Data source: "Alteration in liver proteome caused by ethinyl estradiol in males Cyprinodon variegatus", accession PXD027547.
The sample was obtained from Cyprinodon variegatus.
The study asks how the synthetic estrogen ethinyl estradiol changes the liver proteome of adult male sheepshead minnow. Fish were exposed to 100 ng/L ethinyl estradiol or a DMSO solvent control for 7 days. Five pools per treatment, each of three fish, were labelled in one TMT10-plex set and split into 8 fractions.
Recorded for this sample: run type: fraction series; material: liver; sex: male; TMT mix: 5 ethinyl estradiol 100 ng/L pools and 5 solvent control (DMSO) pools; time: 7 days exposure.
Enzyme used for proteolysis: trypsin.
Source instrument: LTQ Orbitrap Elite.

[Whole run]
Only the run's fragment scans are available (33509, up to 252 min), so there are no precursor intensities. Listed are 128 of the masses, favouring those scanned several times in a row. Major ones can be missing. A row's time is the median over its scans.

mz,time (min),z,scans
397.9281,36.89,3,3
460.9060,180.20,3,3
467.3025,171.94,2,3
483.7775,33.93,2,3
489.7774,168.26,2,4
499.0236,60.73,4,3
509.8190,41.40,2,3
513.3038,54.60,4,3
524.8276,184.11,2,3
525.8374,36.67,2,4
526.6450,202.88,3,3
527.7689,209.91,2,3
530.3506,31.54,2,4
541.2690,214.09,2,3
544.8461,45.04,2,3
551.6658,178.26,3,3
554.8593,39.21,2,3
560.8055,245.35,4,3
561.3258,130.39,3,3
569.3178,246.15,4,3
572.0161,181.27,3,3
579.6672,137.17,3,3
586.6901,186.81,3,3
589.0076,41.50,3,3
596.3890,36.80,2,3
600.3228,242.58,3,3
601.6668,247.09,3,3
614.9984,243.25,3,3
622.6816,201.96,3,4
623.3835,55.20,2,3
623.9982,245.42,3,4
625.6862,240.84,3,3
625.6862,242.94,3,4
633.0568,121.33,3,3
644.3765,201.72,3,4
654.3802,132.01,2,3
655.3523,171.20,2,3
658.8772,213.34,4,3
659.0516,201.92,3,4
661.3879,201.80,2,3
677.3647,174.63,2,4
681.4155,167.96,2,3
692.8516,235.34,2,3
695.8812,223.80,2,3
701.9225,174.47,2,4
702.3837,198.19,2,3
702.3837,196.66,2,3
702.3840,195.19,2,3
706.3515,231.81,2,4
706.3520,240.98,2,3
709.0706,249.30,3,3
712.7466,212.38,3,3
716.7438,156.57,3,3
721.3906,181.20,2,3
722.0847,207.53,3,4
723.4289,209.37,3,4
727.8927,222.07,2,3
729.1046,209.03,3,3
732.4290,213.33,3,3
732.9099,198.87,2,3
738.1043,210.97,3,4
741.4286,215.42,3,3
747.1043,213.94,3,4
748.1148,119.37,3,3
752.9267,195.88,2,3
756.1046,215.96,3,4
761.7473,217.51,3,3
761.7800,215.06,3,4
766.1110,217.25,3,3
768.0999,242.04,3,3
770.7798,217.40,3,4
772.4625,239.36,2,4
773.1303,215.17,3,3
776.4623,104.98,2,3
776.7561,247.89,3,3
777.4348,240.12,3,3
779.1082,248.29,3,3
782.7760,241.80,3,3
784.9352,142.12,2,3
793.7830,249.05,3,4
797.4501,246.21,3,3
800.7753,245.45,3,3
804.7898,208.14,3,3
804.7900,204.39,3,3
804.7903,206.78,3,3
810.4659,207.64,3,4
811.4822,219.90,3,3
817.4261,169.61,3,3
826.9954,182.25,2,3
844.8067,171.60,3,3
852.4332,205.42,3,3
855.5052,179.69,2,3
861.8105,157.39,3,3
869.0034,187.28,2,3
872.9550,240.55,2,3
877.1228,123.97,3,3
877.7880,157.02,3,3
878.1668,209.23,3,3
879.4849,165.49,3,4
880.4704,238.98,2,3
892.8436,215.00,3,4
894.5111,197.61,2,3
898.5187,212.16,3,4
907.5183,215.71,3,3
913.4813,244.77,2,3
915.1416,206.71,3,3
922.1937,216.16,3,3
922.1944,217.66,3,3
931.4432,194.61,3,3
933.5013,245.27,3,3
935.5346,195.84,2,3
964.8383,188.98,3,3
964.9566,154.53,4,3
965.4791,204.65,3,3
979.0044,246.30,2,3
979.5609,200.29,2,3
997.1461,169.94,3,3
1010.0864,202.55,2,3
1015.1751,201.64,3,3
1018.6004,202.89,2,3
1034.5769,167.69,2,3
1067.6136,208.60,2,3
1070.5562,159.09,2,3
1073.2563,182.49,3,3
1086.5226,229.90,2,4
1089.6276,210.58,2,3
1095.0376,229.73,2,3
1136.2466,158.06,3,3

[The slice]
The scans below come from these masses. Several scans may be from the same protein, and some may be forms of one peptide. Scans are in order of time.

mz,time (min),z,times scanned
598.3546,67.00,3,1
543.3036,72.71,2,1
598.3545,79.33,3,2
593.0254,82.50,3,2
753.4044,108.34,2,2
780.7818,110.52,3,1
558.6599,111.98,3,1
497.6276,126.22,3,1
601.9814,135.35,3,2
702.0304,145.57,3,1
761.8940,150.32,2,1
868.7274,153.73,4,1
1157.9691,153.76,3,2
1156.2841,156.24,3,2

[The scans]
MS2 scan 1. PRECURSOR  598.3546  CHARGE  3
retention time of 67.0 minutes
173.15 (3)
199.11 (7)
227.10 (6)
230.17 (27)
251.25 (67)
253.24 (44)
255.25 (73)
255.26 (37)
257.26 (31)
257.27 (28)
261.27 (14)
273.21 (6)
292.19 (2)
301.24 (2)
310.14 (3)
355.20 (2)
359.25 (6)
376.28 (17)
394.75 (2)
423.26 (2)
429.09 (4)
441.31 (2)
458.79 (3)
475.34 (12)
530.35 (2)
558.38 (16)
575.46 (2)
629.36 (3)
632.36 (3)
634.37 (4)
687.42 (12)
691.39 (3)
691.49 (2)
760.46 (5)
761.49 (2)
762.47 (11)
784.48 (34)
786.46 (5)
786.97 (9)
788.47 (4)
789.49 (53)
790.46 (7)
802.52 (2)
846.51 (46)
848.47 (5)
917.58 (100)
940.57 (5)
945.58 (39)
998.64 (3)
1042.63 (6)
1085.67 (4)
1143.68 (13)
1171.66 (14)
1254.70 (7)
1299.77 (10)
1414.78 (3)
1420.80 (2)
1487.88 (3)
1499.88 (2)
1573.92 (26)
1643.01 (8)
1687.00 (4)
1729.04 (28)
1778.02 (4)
First choice: [TMT6plex]-SK[TMT6plex]DGVPEM[Oxidation]VK[TMT6plex]
P(correct): 99%
Labelled peaks: y1 +K[TMT6plex] at 376.28, y2 +V at 475.34, y5 +PEM[Oxidation] at 848.47, b3 +[TMT6plex]-SK[TMT6plex]D at 789.49, b4 +G at 846.51, b5 +V at 945.58, b6 +P at 1042.63, y3-CH4SO at 558.38, y4-CH4SO at 687.42, y5-CH4SO at 784.48, y7-CH4SO at 940.57, b8-CH4SO at 1254.70, a3 at 761.49, a5 at 917.58, intact tag at 230.17

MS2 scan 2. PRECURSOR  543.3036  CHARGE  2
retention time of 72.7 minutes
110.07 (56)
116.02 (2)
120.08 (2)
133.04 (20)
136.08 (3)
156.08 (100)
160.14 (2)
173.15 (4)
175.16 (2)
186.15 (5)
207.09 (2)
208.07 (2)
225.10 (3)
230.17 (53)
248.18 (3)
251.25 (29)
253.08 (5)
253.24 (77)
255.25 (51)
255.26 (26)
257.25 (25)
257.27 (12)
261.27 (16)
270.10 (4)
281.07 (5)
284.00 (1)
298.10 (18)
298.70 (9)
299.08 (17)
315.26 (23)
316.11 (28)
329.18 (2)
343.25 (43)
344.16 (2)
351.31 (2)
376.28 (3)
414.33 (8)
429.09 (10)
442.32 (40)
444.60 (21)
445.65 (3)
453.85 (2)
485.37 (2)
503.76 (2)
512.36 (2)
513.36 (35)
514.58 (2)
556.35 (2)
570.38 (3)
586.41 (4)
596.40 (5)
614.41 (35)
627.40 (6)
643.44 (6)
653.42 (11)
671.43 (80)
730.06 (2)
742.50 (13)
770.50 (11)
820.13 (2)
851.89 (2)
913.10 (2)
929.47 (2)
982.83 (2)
First choice: [TMT6plex]-IVATGVC[Carbamidomethyl]H
P(correct): 99%
Labelled peaks: y1 +H at 156.08, y2 +C[Carbamidomethyl] at 316.11, b1 +[TMT6plex]-I at 343.25, b2 +V at 442.32, b3 +A at 513.36, b4 +T at 614.41, b5 +G at 671.43, b6 +V at 770.50, y2-H2O at 298.10, b4-H2O at 596.40, b5-H2O at 653.42, a1 at 315.26, a2 at 414.33, a3 at 485.37, a4 at 586.41, a5 at 643.44, a6 at 742.50, internal VATG at 329.18, immonium H at 110.07, immonium C(cam) at 133.04, intact tag at 230.17

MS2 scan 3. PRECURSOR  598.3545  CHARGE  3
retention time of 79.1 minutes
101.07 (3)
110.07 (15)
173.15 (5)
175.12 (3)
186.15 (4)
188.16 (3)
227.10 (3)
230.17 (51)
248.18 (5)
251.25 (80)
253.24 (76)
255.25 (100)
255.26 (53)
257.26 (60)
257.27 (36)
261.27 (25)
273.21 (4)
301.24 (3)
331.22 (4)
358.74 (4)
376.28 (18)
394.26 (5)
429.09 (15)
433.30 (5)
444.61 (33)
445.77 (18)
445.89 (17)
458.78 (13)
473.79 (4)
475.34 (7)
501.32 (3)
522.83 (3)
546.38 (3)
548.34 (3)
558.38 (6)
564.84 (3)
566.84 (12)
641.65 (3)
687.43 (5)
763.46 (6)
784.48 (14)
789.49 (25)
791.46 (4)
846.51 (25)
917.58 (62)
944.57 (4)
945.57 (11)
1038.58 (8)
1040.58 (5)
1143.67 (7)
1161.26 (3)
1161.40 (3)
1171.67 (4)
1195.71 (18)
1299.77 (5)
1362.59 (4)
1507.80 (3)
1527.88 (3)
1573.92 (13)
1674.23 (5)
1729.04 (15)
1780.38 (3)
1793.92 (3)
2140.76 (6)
The same precursor as scan 1, but 12 min later. Shared peaks include that scan's b3, b4, b5, y1 and y2.
First choice: [TMT6plex]-SK[TMT6plex]DGVPEM[Oxidation]VK[TMT6plex]
P(correct): 90%
Labelled peaks: y1 +K[TMT6plex] at 376.28, y2 +V at 475.34, b3 +[TMT6plex]-SK[TMT6plex]D at 789.49, b4 +G at 846.51, b5 +V at 945.57, b7 +PE at 1171.67, y3-CH4SO at 558.38, y4-CH4SO at 687.43, y5-CH4SO at 784.48, a5 at 917.58, a7 at 1143.67, intact tag at 230.17

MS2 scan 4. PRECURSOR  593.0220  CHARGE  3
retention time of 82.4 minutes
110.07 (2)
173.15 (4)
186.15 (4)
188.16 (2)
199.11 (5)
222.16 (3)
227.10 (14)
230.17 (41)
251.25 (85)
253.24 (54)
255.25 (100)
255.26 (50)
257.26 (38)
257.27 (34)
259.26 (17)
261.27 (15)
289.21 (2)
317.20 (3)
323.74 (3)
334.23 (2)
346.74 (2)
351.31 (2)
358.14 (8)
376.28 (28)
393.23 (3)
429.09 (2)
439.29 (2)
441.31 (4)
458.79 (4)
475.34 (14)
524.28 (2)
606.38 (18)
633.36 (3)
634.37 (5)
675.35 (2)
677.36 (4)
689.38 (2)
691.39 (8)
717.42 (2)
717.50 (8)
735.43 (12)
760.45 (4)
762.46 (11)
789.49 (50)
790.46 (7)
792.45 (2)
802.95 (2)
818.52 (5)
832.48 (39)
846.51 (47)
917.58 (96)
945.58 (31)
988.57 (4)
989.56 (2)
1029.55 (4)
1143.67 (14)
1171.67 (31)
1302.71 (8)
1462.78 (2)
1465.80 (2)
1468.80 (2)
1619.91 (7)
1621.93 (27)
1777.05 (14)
Compared with scan 3, the neutral mass is about 16.00 Da lighter. The peaks in common include scan 3's b3, b4, b5, b7, y1 and y2.
First choice: [TMT6plex]-SK[TMT6plex]DGVPEMVK[TMT6plex]
P(correct): 99%
Labelled peaks: y1 +K[TMT6plex] at 376.28, y2 +V at 475.34, y3 +M at 606.38, y4 +E at 735.43, y5 +P at 832.48, y7 +GV at 988.57, b1 +[TMT6plex]-S at 317.20, b3 +K[TMT6plex]D at 789.49, b4 +G at 846.51, b5 +V at 945.58, b7 +PE at 1171.67, b8 +M at 1302.71, y4-H2O at 717.42, a1 at 289.21, a4 at 818.52, a5 at 917.58, a7 at 1143.67, precursor at 1777.05, internal PEM at 358.14, intact tag at 230.17

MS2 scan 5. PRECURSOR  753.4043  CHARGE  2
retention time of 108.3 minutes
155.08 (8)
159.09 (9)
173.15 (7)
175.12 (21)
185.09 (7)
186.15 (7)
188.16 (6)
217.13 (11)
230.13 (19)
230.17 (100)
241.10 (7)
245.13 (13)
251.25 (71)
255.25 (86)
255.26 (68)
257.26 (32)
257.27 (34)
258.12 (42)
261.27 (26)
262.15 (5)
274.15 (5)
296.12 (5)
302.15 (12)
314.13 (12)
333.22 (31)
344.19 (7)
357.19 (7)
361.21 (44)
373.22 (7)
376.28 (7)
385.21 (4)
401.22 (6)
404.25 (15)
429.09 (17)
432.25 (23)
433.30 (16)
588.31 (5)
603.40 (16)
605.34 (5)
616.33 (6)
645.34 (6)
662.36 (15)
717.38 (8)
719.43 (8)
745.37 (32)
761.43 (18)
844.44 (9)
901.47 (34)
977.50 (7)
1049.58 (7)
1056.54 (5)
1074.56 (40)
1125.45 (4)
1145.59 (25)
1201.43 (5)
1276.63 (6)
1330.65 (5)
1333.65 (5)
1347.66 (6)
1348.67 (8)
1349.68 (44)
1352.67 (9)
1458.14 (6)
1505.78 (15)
First choice: [TMT6plex]-MAPSEVGPFVSR
P(correct): 99%
Labelled peaks: y1 +R at 175.12, y2 +S at 262.15, y5 +PFV at 605.34, y6 +G at 662.36, y7 +V at 761.43, y9 +SE at 977.50, y10 +P at 1074.56, b1 +[TMT6plex]-M at 361.21, b2 +A at 432.25, b4 +PS at 616.33, b5 +E at 745.37, b6 +V at 844.44, b7 +G at 901.47, b9 +PF at 1145.59, y3-NH3 at 344.19, y5-NH3 at 588.31, y6-NH3 at 645.34, y10-H2O at 1056.54, a1 at 333.22, a2 at 404.25, a5 at 717.38, internal PSE-H2O at 296.12, internal GPF at 302.15, internal PSE at 314.13, internal VGPF at 401.22, intact tag at 230.17

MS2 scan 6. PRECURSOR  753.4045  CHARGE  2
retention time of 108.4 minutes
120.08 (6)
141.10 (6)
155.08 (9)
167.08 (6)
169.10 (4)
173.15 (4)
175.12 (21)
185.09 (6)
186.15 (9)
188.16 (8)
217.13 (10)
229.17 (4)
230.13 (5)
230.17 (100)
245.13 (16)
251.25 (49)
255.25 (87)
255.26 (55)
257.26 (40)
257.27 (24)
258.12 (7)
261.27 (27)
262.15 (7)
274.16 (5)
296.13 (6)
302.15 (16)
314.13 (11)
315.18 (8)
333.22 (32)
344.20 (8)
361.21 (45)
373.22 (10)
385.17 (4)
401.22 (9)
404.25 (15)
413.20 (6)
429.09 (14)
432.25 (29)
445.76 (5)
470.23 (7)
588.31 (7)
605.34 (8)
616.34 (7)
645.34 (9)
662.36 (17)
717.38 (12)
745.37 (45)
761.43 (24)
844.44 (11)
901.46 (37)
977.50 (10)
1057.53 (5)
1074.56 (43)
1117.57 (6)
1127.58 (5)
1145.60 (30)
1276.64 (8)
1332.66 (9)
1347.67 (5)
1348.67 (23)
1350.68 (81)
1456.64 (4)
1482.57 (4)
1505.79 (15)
Same precursor as scan 5 and at about the same time. Shared peaks include that scan's b7, y1, y2, y5, y6, y7, y9 and y10.
First choice: [TMT6plex]-MAPSEVGPFVSR
P(correct): 99%
Labelled peaks: y1 +R at 175.12, y2 +S at 262.15, y5 +PFV at 605.34, y6 +G at 662.36, y7 +V at 761.43, y9 +SE at 977.50, y10 +P at 1074.56, b1 +[TMT6plex]-M at 361.21, b2 +A at 432.25, b4 +PS at 616.34, b5 +E at 745.37, b6 +V at 844.44, b7 +G at 901.46, y3-NH3 at 344.20, y5-NH3 at 588.31, y6-NH3 at 645.34, y10-NH3 at 1057.53, b9-H2O at 1127.58, a1 at 333.22, a2 at 404.25, a5 at 717.38, precursor at 1505.79, internal PSE-H2O at 296.13, internal GPF at 302.15, internal PSE at 314.13, internal APSE at 385.17, internal VGPF at 401.22, internal PSEV at 413.20, internal PSEVG at 470.23, immonium F at 120.08, intact tag at 230.17

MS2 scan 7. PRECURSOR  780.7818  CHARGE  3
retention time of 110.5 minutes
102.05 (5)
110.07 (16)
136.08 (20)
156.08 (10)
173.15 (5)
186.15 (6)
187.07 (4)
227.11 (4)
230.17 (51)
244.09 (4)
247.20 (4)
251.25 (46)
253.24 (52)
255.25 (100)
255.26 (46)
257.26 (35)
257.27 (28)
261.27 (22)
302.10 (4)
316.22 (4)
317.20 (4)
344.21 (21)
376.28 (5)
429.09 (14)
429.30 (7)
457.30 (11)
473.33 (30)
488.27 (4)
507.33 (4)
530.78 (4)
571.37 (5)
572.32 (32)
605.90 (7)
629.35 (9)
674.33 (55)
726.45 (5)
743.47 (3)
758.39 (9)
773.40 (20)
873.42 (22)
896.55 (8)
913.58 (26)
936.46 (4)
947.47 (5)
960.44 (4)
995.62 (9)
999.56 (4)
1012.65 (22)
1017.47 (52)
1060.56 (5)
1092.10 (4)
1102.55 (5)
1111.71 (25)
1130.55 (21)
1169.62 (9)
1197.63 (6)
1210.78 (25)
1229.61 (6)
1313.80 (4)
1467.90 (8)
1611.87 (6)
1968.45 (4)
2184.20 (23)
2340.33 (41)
First choice: [TMT6plex]-NLDGEDSGIVVVGINRPK[TMT6plex]
P(correct): 99%
Labelled peaks: y1 +K[TMT6plex] at 376.28, y2 +P at 473.33, y4 +NR at 743.47, y6 +GI at 913.58, y7 +V at 1012.65, y8 +V at 1111.71, y9 +V at 1210.78, y9 2+ at 605.90, b1 +[TMT6plex]-N at 344.21, b2 +L at 457.30, b3 +D at 572.32, b4 +G at 629.35, b5 +E at 758.39, b6 +D at 873.42, b7 +S at 960.44, b8 +G at 1017.47, b9 +I at 1130.55, b10 +V at 1229.61, y4-NH3 at 726.45, y6-NH3 at 896.55, y7-NH3 at 995.62, a1 at 316.22, a2 at 429.30, a9 at 1102.55, precursor at 2340.33, internal DGE at 302.10, immonium E at 102.05, intact tag at 230.17

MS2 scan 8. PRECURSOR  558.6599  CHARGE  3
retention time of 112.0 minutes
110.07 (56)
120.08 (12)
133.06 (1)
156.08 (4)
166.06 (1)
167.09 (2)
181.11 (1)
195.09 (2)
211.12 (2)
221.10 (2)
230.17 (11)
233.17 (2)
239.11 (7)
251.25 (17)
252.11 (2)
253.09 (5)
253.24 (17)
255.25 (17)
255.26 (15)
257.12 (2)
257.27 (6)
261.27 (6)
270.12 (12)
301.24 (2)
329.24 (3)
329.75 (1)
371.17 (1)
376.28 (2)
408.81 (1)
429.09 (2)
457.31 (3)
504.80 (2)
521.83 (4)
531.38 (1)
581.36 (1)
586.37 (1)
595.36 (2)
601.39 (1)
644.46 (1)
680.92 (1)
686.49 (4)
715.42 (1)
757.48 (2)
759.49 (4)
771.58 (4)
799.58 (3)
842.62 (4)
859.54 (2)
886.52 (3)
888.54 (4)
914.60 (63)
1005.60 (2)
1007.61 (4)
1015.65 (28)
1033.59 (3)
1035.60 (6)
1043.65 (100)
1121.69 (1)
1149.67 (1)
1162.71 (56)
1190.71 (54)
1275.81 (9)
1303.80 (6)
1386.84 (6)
First choice: [TMT6plex]-VK[TMT6plex]LDEFITHN
P(correct): 99%
Labelled peaks: y1 +N at 133.06, y2 +H at 270.12, y3 +T at 371.17, b1 +[TMT6plex]-V at 329.24, b2 +K[TMT6plex] at 686.49, b3 +L at 799.58, b4 +D at 914.60, b5 +E at 1043.65, b6 +F at 1190.71, b7 +I at 1303.80, y2-H2O at 252.11, y2-NH3 at 253.09, b8-H2O at 1386.84, a1 at 301.24, a3 at 771.58, a5 at 1015.65, a7 at 1275.81, internal TH-CO at 211.12, internal TH-H2O at 221.10, internal TH at 239.11, internal K[TMT6plex]LD at 586.37, internal K[TMT6plex]LDE at 715.42, immonium H at 110.07, immonium F at 120.08, intact tag at 230.17

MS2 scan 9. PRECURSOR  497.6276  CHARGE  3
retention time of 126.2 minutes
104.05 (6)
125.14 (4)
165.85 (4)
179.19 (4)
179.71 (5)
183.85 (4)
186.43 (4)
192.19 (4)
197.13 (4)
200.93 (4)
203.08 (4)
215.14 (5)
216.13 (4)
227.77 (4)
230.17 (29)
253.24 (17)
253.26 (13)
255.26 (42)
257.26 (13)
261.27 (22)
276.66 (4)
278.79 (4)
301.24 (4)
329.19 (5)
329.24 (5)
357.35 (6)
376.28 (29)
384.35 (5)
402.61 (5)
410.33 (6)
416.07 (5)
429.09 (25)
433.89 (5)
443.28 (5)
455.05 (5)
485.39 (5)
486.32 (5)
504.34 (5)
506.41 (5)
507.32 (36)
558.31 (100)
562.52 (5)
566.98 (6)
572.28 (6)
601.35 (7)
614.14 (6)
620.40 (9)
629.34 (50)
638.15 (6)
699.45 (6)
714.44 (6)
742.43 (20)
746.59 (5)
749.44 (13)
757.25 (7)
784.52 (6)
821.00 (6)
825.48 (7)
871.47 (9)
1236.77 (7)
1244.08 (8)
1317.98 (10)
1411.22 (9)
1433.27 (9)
First choice: [TMT6plex]-VNDAIELMK[TMT6plex]
P(correct): 99%
Labelled peaks: y1 +K[TMT6plex] at 376.28, y2 +M at 507.32, y3 +L at 620.40, y4 +E at 749.44, b1 +[TMT6plex]-V at 329.24, b2 +N at 443.28, b3 +D at 558.31, b4 +A at 629.34, b5 +I at 742.43, b6 +E at 871.47, a1 at 301.24, a4 at 601.35, a5 at 714.44, immonium M at 104.05, intact tag at 230.17

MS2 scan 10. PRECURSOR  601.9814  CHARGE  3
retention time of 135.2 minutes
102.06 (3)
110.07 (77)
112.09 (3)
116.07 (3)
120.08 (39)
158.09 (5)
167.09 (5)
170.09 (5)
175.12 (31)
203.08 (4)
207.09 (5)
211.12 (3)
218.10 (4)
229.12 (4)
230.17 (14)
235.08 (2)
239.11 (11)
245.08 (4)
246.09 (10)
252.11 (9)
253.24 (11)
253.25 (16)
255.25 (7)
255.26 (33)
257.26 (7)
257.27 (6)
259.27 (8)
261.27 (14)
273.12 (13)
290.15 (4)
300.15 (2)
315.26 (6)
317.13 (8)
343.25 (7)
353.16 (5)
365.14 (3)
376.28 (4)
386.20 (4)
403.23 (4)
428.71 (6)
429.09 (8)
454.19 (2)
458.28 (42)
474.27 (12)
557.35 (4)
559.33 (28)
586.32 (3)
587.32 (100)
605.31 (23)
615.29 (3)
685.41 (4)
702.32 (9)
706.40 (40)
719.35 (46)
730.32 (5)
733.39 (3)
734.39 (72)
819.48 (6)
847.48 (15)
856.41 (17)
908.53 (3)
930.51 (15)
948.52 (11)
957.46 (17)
First choice: [TMT6plex]-LDEFITHNMALDR
P(correct): 99%
Labelled peaks: y1 +R at 175.12, y2 +D at 290.15, y3 +L at 403.23, y4 +A at 474.27, y5 +M at 605.31, y6 +N at 719.35, y7 +H at 856.41, y7 2+ at 428.71, y8 +T at 957.46, b1 +[TMT6plex]-L at 343.25, b2 +D at 458.28, b3 +E at 587.32, b4 +F at 734.39, b5 +I at 847.48, b6 +T at 948.52, y1-NH3 at 158.09, y2-NH3 at 273.12, y3-NH3 at 386.20, y6-NH3 at 702.32, b6-H2O at 930.51, a1 at 315.26, a3 at 559.33, a4 at 706.40, a5 at 819.48, internal MA at 203.08, internal TH-CO at 211.12, internal NM-CO at 218.10, internal LD at 229.12, internal TH at 239.11, internal DE at 245.08, internal NM at 246.09, internal HN at 252.11, internal ALD at 300.15, internal NMA at 317.13, internal THN at 353.16, internal HNMA at 454.19, immonium E at 102.06, immonium H at 110.07, immonium R-NH3 at 112.09, immonium F at 120.08, intact tag at 230.17

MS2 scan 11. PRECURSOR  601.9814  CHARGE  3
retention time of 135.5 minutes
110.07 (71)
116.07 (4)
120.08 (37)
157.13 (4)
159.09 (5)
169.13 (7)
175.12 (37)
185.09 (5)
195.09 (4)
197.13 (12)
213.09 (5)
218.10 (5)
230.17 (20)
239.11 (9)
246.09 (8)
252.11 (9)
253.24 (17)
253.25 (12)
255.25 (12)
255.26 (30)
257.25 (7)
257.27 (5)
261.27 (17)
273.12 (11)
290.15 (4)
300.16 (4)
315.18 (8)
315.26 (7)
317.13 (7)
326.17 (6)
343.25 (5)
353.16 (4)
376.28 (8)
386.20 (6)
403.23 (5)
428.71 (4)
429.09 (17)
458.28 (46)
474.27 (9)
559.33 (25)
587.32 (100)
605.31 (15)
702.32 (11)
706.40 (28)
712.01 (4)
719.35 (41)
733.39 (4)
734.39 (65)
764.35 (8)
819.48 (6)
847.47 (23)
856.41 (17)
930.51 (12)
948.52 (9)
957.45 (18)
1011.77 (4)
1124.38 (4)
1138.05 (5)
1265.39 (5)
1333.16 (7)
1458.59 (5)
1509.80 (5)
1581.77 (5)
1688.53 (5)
The same precursor as scan 10 and at about the same time. Recurring here: that scan's y2, y3, y4, y5, y6, y7, y7 2+ and y8.
First choice: [TMT6plex]-LDEFITHNMALDR
P(correct): 99%
Labelled peaks: y1 +R at 175.12, y2 +D at 290.15, y3 +L at 403.23, y4 +A at 474.27, y5 +M at 605.31, y6 +N at 719.35, y7 +H at 856.41, y7 2+ at 428.71, y8 +T at 957.45, b1 +[TMT6plex]-L at 343.25, b2 +D at 458.28, b3 +E at 587.32, b4 +F at 734.39, b5 +I at 847.47, b6 +T at 948.52, y2-NH3 at 273.12, y3-NH3 at 386.20, y6-NH3 at 702.32, b6-H2O at 930.51, a1 at 315.26, a3 at 559.33, a4 at 706.40, a5 at 819.48, internal NM-CO at 218.10, internal TH at 239.11, internal NM at 246.09, internal HN at 252.11, internal ALD at 300.16, internal NMA at 317.13, internal THN at 353.16, immonium H at 110.07, immonium F at 120.08, intact tag at 230.17

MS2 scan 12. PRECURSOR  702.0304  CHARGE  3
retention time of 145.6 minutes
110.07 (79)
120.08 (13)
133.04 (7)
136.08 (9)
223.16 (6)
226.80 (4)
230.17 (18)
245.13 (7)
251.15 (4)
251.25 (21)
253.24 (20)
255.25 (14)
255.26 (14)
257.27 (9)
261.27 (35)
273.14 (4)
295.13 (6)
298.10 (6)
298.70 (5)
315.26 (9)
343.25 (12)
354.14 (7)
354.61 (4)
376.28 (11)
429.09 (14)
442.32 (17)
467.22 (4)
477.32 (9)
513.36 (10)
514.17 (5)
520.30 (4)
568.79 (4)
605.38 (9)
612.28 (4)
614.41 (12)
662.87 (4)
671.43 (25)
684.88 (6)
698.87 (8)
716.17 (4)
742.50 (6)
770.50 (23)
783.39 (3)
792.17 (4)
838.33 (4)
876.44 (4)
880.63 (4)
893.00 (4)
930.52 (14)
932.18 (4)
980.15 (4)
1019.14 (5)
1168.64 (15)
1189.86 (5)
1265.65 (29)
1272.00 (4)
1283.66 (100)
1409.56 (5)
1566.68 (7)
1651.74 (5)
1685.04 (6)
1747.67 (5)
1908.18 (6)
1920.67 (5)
Compared with scan 2, the neutral mass is about 1018.48 Da heavier. Shared peaks include scan 2's b1, b2, b3, b4, b5 and b6.
First choice: [TMT6plex]-IVATGVC[Carbamidomethyl]HTDLYHLFE
P(correct): 99%
Labelled peaks: y2 +FE at 295.13, y4 2+ +HL at 273.14, b1 +[TMT6plex]-I at 343.25, b2 +V at 442.32, b3 +A at 513.36, b4 +T at 614.41, b5 +G at 671.43, b6 +V at 770.50, b7 +C[Carbamidomethyl] at 930.52, b9 +HT at 1168.64, b10 +D at 1283.66, b11 2+ +L at 698.87, b10-H2O at 1265.65, a1 at 315.26, a6 at 742.50, internal HL-CO at 223.16, internal HL at 251.15, internal C[Carbamidomethyl]H at 298.10, internal HTD at 354.14, internal HTDL at 467.22, internal C[Carbamidomethyl]HTD at 514.17, immonium H at 110.07, immonium F at 120.08, immonium C(cam) at 133.04, immonium Y at 136.08, intact tag at 230.17

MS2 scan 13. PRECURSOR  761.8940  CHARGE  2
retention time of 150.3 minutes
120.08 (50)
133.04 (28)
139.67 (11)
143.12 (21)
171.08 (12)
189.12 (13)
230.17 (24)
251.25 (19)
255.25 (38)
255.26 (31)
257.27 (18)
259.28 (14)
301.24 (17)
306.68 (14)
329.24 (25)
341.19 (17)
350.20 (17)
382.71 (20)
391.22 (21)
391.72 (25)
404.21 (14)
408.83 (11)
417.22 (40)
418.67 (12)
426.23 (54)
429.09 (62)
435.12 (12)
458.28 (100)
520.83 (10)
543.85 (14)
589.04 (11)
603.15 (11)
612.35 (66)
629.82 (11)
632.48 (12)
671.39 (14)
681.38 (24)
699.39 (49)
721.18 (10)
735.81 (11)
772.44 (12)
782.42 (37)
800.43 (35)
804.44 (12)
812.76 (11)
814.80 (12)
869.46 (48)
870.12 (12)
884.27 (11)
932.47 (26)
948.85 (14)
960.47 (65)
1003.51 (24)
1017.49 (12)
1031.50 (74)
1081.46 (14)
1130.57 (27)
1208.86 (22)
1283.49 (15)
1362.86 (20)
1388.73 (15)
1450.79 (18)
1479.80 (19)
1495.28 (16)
First choice: [TMT6plex]-VEPGSTC[Carbamidomethyl]AVFGLG
P(correct): 99%
Labelled peaks: y2 +LG at 189.12, b1 +[TMT6plex]-V at 329.24, b2 +E at 458.28, b4 +PG at 612.35, b5 +S at 699.39, b6 +T at 800.43, b7 +C[Carbamidomethyl] at 960.47, b8 +A at 1031.50, b9 +V at 1130.57, b5-H2O at 681.38, b6-H2O at 782.42, a1 at 301.24, a5 at 671.39, a6 at 772.44, a7 at 932.47, a8 at 1003.51, immonium F at 120.08, immonium C(cam) at 133.04, intact tag at 230.17

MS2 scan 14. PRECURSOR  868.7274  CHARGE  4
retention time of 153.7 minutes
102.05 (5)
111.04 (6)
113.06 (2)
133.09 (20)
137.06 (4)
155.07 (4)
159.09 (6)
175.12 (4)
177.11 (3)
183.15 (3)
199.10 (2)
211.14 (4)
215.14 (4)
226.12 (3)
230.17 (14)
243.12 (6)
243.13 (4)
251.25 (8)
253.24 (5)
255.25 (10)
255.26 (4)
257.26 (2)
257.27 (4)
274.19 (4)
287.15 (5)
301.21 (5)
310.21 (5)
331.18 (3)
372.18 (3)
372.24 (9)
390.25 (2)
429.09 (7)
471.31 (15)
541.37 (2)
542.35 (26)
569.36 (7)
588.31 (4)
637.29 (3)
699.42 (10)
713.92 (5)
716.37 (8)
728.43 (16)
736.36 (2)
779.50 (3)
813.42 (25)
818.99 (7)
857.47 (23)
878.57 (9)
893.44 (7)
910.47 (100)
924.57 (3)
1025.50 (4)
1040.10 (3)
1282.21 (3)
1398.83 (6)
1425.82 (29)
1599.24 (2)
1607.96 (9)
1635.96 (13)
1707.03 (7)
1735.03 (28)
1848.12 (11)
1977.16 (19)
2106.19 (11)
First choice: [TMT6plex]-AAVAWEPNK[TMT6plex]PLVIEEIEVDPPQANEVR
P(correct): 99%
Labelled peaks: y1 +R at 175.12, y2 +V at 274.19, y5 +ANE at 588.31, y6 +Q at 716.37, y7 +P at 813.42, y8 +P at 910.47, y9 +D at 1025.50, b1 +[TMT6plex]-A at 301.21, b2 +A at 372.24, b3 +V at 471.31, b4 +A at 542.35, b5 +W at 728.43, b6 +E at 857.47, b9 +PNK[TMT6plex] at 1425.82, b11 +PL at 1635.96, b12 +V at 1735.03, b13 +I at 1848.12, b13 2+ at 924.57, b14 +E at 1977.16, b15 +E at 2106.19, y8-NH3 at 893.44, a11 at 1607.96, a12 at 1707.03, internal PL-CO at 183.15, internal PL at 211.14, internal IE-CO at 215.14, internal PQ at 226.12, internal IE at 243.13, internal PLV at 310.21, internal IEE at 372.18, internal PNK[TMT6plex] at 569.36, internal PPQANE at 637.29, internal PNK[TMT6plex]PL at 779.50, internal PNK[TMT6plex]PLV at 878.57, immonium E at 102.05, immonium W at 159.09, intact tag at 230.17

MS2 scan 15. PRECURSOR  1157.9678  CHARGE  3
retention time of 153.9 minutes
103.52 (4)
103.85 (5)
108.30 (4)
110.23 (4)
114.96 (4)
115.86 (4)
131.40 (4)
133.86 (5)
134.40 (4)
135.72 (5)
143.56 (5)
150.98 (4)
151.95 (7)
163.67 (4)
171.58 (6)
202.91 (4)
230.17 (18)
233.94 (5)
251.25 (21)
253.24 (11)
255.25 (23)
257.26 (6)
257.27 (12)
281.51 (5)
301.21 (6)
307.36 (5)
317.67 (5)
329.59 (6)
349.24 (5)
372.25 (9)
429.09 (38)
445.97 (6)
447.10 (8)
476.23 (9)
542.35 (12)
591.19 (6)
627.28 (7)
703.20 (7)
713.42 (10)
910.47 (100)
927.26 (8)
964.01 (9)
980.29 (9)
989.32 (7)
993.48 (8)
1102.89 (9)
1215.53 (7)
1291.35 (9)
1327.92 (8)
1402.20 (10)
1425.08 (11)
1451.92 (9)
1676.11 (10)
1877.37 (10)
Same neutral mass as scan 14, at another charge and at about the same time. Recurring here: that scan's b1, b2, b4 and y8.
First choice: [TMT6plex]-AAVAWEPNK[TMT6plex]PLVIEEIEVDPPQANEVR
P(correct): 60%
Labelled peaks: y8 at 910.47, b1 +[TMT6plex]-A at 301.21, b2 +A at 372.25, b4 +VA at 542.35, b9 2+ at 713.42, intact tag at 230.17

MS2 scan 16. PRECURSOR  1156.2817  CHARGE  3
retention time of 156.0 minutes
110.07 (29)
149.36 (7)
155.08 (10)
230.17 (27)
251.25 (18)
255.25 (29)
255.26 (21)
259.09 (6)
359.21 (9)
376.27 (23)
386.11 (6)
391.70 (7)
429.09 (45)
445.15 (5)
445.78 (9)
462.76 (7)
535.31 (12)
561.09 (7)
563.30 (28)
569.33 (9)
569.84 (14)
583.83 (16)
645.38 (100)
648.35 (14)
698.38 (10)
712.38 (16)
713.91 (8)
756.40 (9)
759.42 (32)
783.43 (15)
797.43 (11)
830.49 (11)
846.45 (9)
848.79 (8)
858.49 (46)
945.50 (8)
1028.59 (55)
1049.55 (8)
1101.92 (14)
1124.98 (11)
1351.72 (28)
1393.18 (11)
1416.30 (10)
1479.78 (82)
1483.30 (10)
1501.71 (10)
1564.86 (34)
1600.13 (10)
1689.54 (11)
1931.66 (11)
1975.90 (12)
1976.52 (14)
First choice: [TMT6plex]-EGFPVVLGHEGAGIVESVGPGVTEFQPGDK[TMT6plex]
P(correct): 90%
Labelled peaks: y1 +K[TMT6plex] at 376.27, y4 +PGD at 645.38, y7 +EFQ at 1049.55, b1 +[TMT6plex]-E at 359.21, b3 +GF at 563.30, b5 +PV at 759.42, b6 +V at 858.49, b8 +LG at 1028.59, b11 +HEG at 1351.72, b13 +AG at 1479.78, y5-NH3 at 756.40, b17-H2O 2+ at 945.50, a3 at 535.31, internal GP at 155.08, immonium H at 110.07, intact tag at 230.17

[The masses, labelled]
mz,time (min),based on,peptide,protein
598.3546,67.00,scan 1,[TMT6plex]-SK[TMT6plex]DGVPEM[Oxidation]VK[TMT6plex],Alcohol dehydrogenase 1 (A0A3Q2D7Y6)
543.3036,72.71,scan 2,[TMT6plex]-IVATGVC[Carbamidomethyl]H,Alcohol dehydrogenase 1 (A0A3Q2D7Y6)
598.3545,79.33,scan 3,[TMT6plex]-SK[TMT6plex]DGVPEM[Oxidation]VK[TMT6plex],Alcohol dehydrogenase 1 (A0A3Q2D7Y6)
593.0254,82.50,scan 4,[TMT6plex]-SK[TMT6plex]DGVPEMVK[TMT6plex],Alcohol dehydrogenase 1 (A0A3Q2D7Y6)
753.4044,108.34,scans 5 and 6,[TMT6plex]-MAPSEVGPFVSR,AU RNA binding protein/enoyl-CoA hydratase (A0A3Q2D0Y4)
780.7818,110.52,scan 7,[TMT6plex]-NLDGEDSGIVVVGINRPK[TMT6plex],AU RNA binding protein/enoyl-CoA hydratase (A0A3Q2D0Y4)
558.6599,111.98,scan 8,[TMT6plex]-VK[TMT6plex]LDEFITHN,Alcohol dehydrogenase 1 (A0A3Q2D7Y6)
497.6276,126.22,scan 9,[TMT6plex]-VNDAIELMK[TMT6plex],Alcohol dehydrogenase 1 (A0A3Q2D7Y6)
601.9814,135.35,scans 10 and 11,[TMT6plex]-LDEFITHNMALDR,Alcohol dehydrogenase 1 (A0A3Q2D7Y6)
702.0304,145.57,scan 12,[TMT6plex]-IVATGVC[Carbamidomethyl]HTDLYHLFE,Alcohol dehydrogenase 1 (A0A3Q2D7Y6)
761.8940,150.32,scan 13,[TMT6plex]-VEPGSTC[Carbamidomethyl]AVFGLG,Alcohol dehydrogenase 1 (A0A3Q2D7Y6)
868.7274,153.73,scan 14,[TMT6plex]-AAVAWEPNK[TMT6plex]PLVIEEIEVDPPQANEVR,Alcohol dehydrogenase 1 (A0A3Q2D7Y6)
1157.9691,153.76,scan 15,[TMT6plex]-AAVAWEPNK[TMT6plex]PLVIEEIEVDPPQANEVR (uncertain),"Alcohol dehydrogenase 1 (A0A3Q2D7Y6), if the peptide is right"
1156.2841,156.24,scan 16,[TMT6plex]-EGFPVVLGHEGAGIVESVGPGVTEFQPGDK[TMT6plex],Alcohol dehydrogenase 1 (A0A3Q2D7Y6)

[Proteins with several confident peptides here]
- Scans 1, 2, 3, 4, 8, 9, 10, 11, 12, 13, 14 and 16: 9 peptides of Alcohol dehydrogenase 1 (A0A3Q2D7Y6). These scans cover residues 12-38, 41-56, 61-90, 191-203, 325-334 and 341-364 of its 378 residues. Scan 15 may belong here too.
- Scans 5, 6 and 7: 2 peptides of AU RNA binding protein/enoyl-CoA hydratase (A0A3Q2D0Y4). These scans cover residues 41-58 and 109-120 of its 211 residues.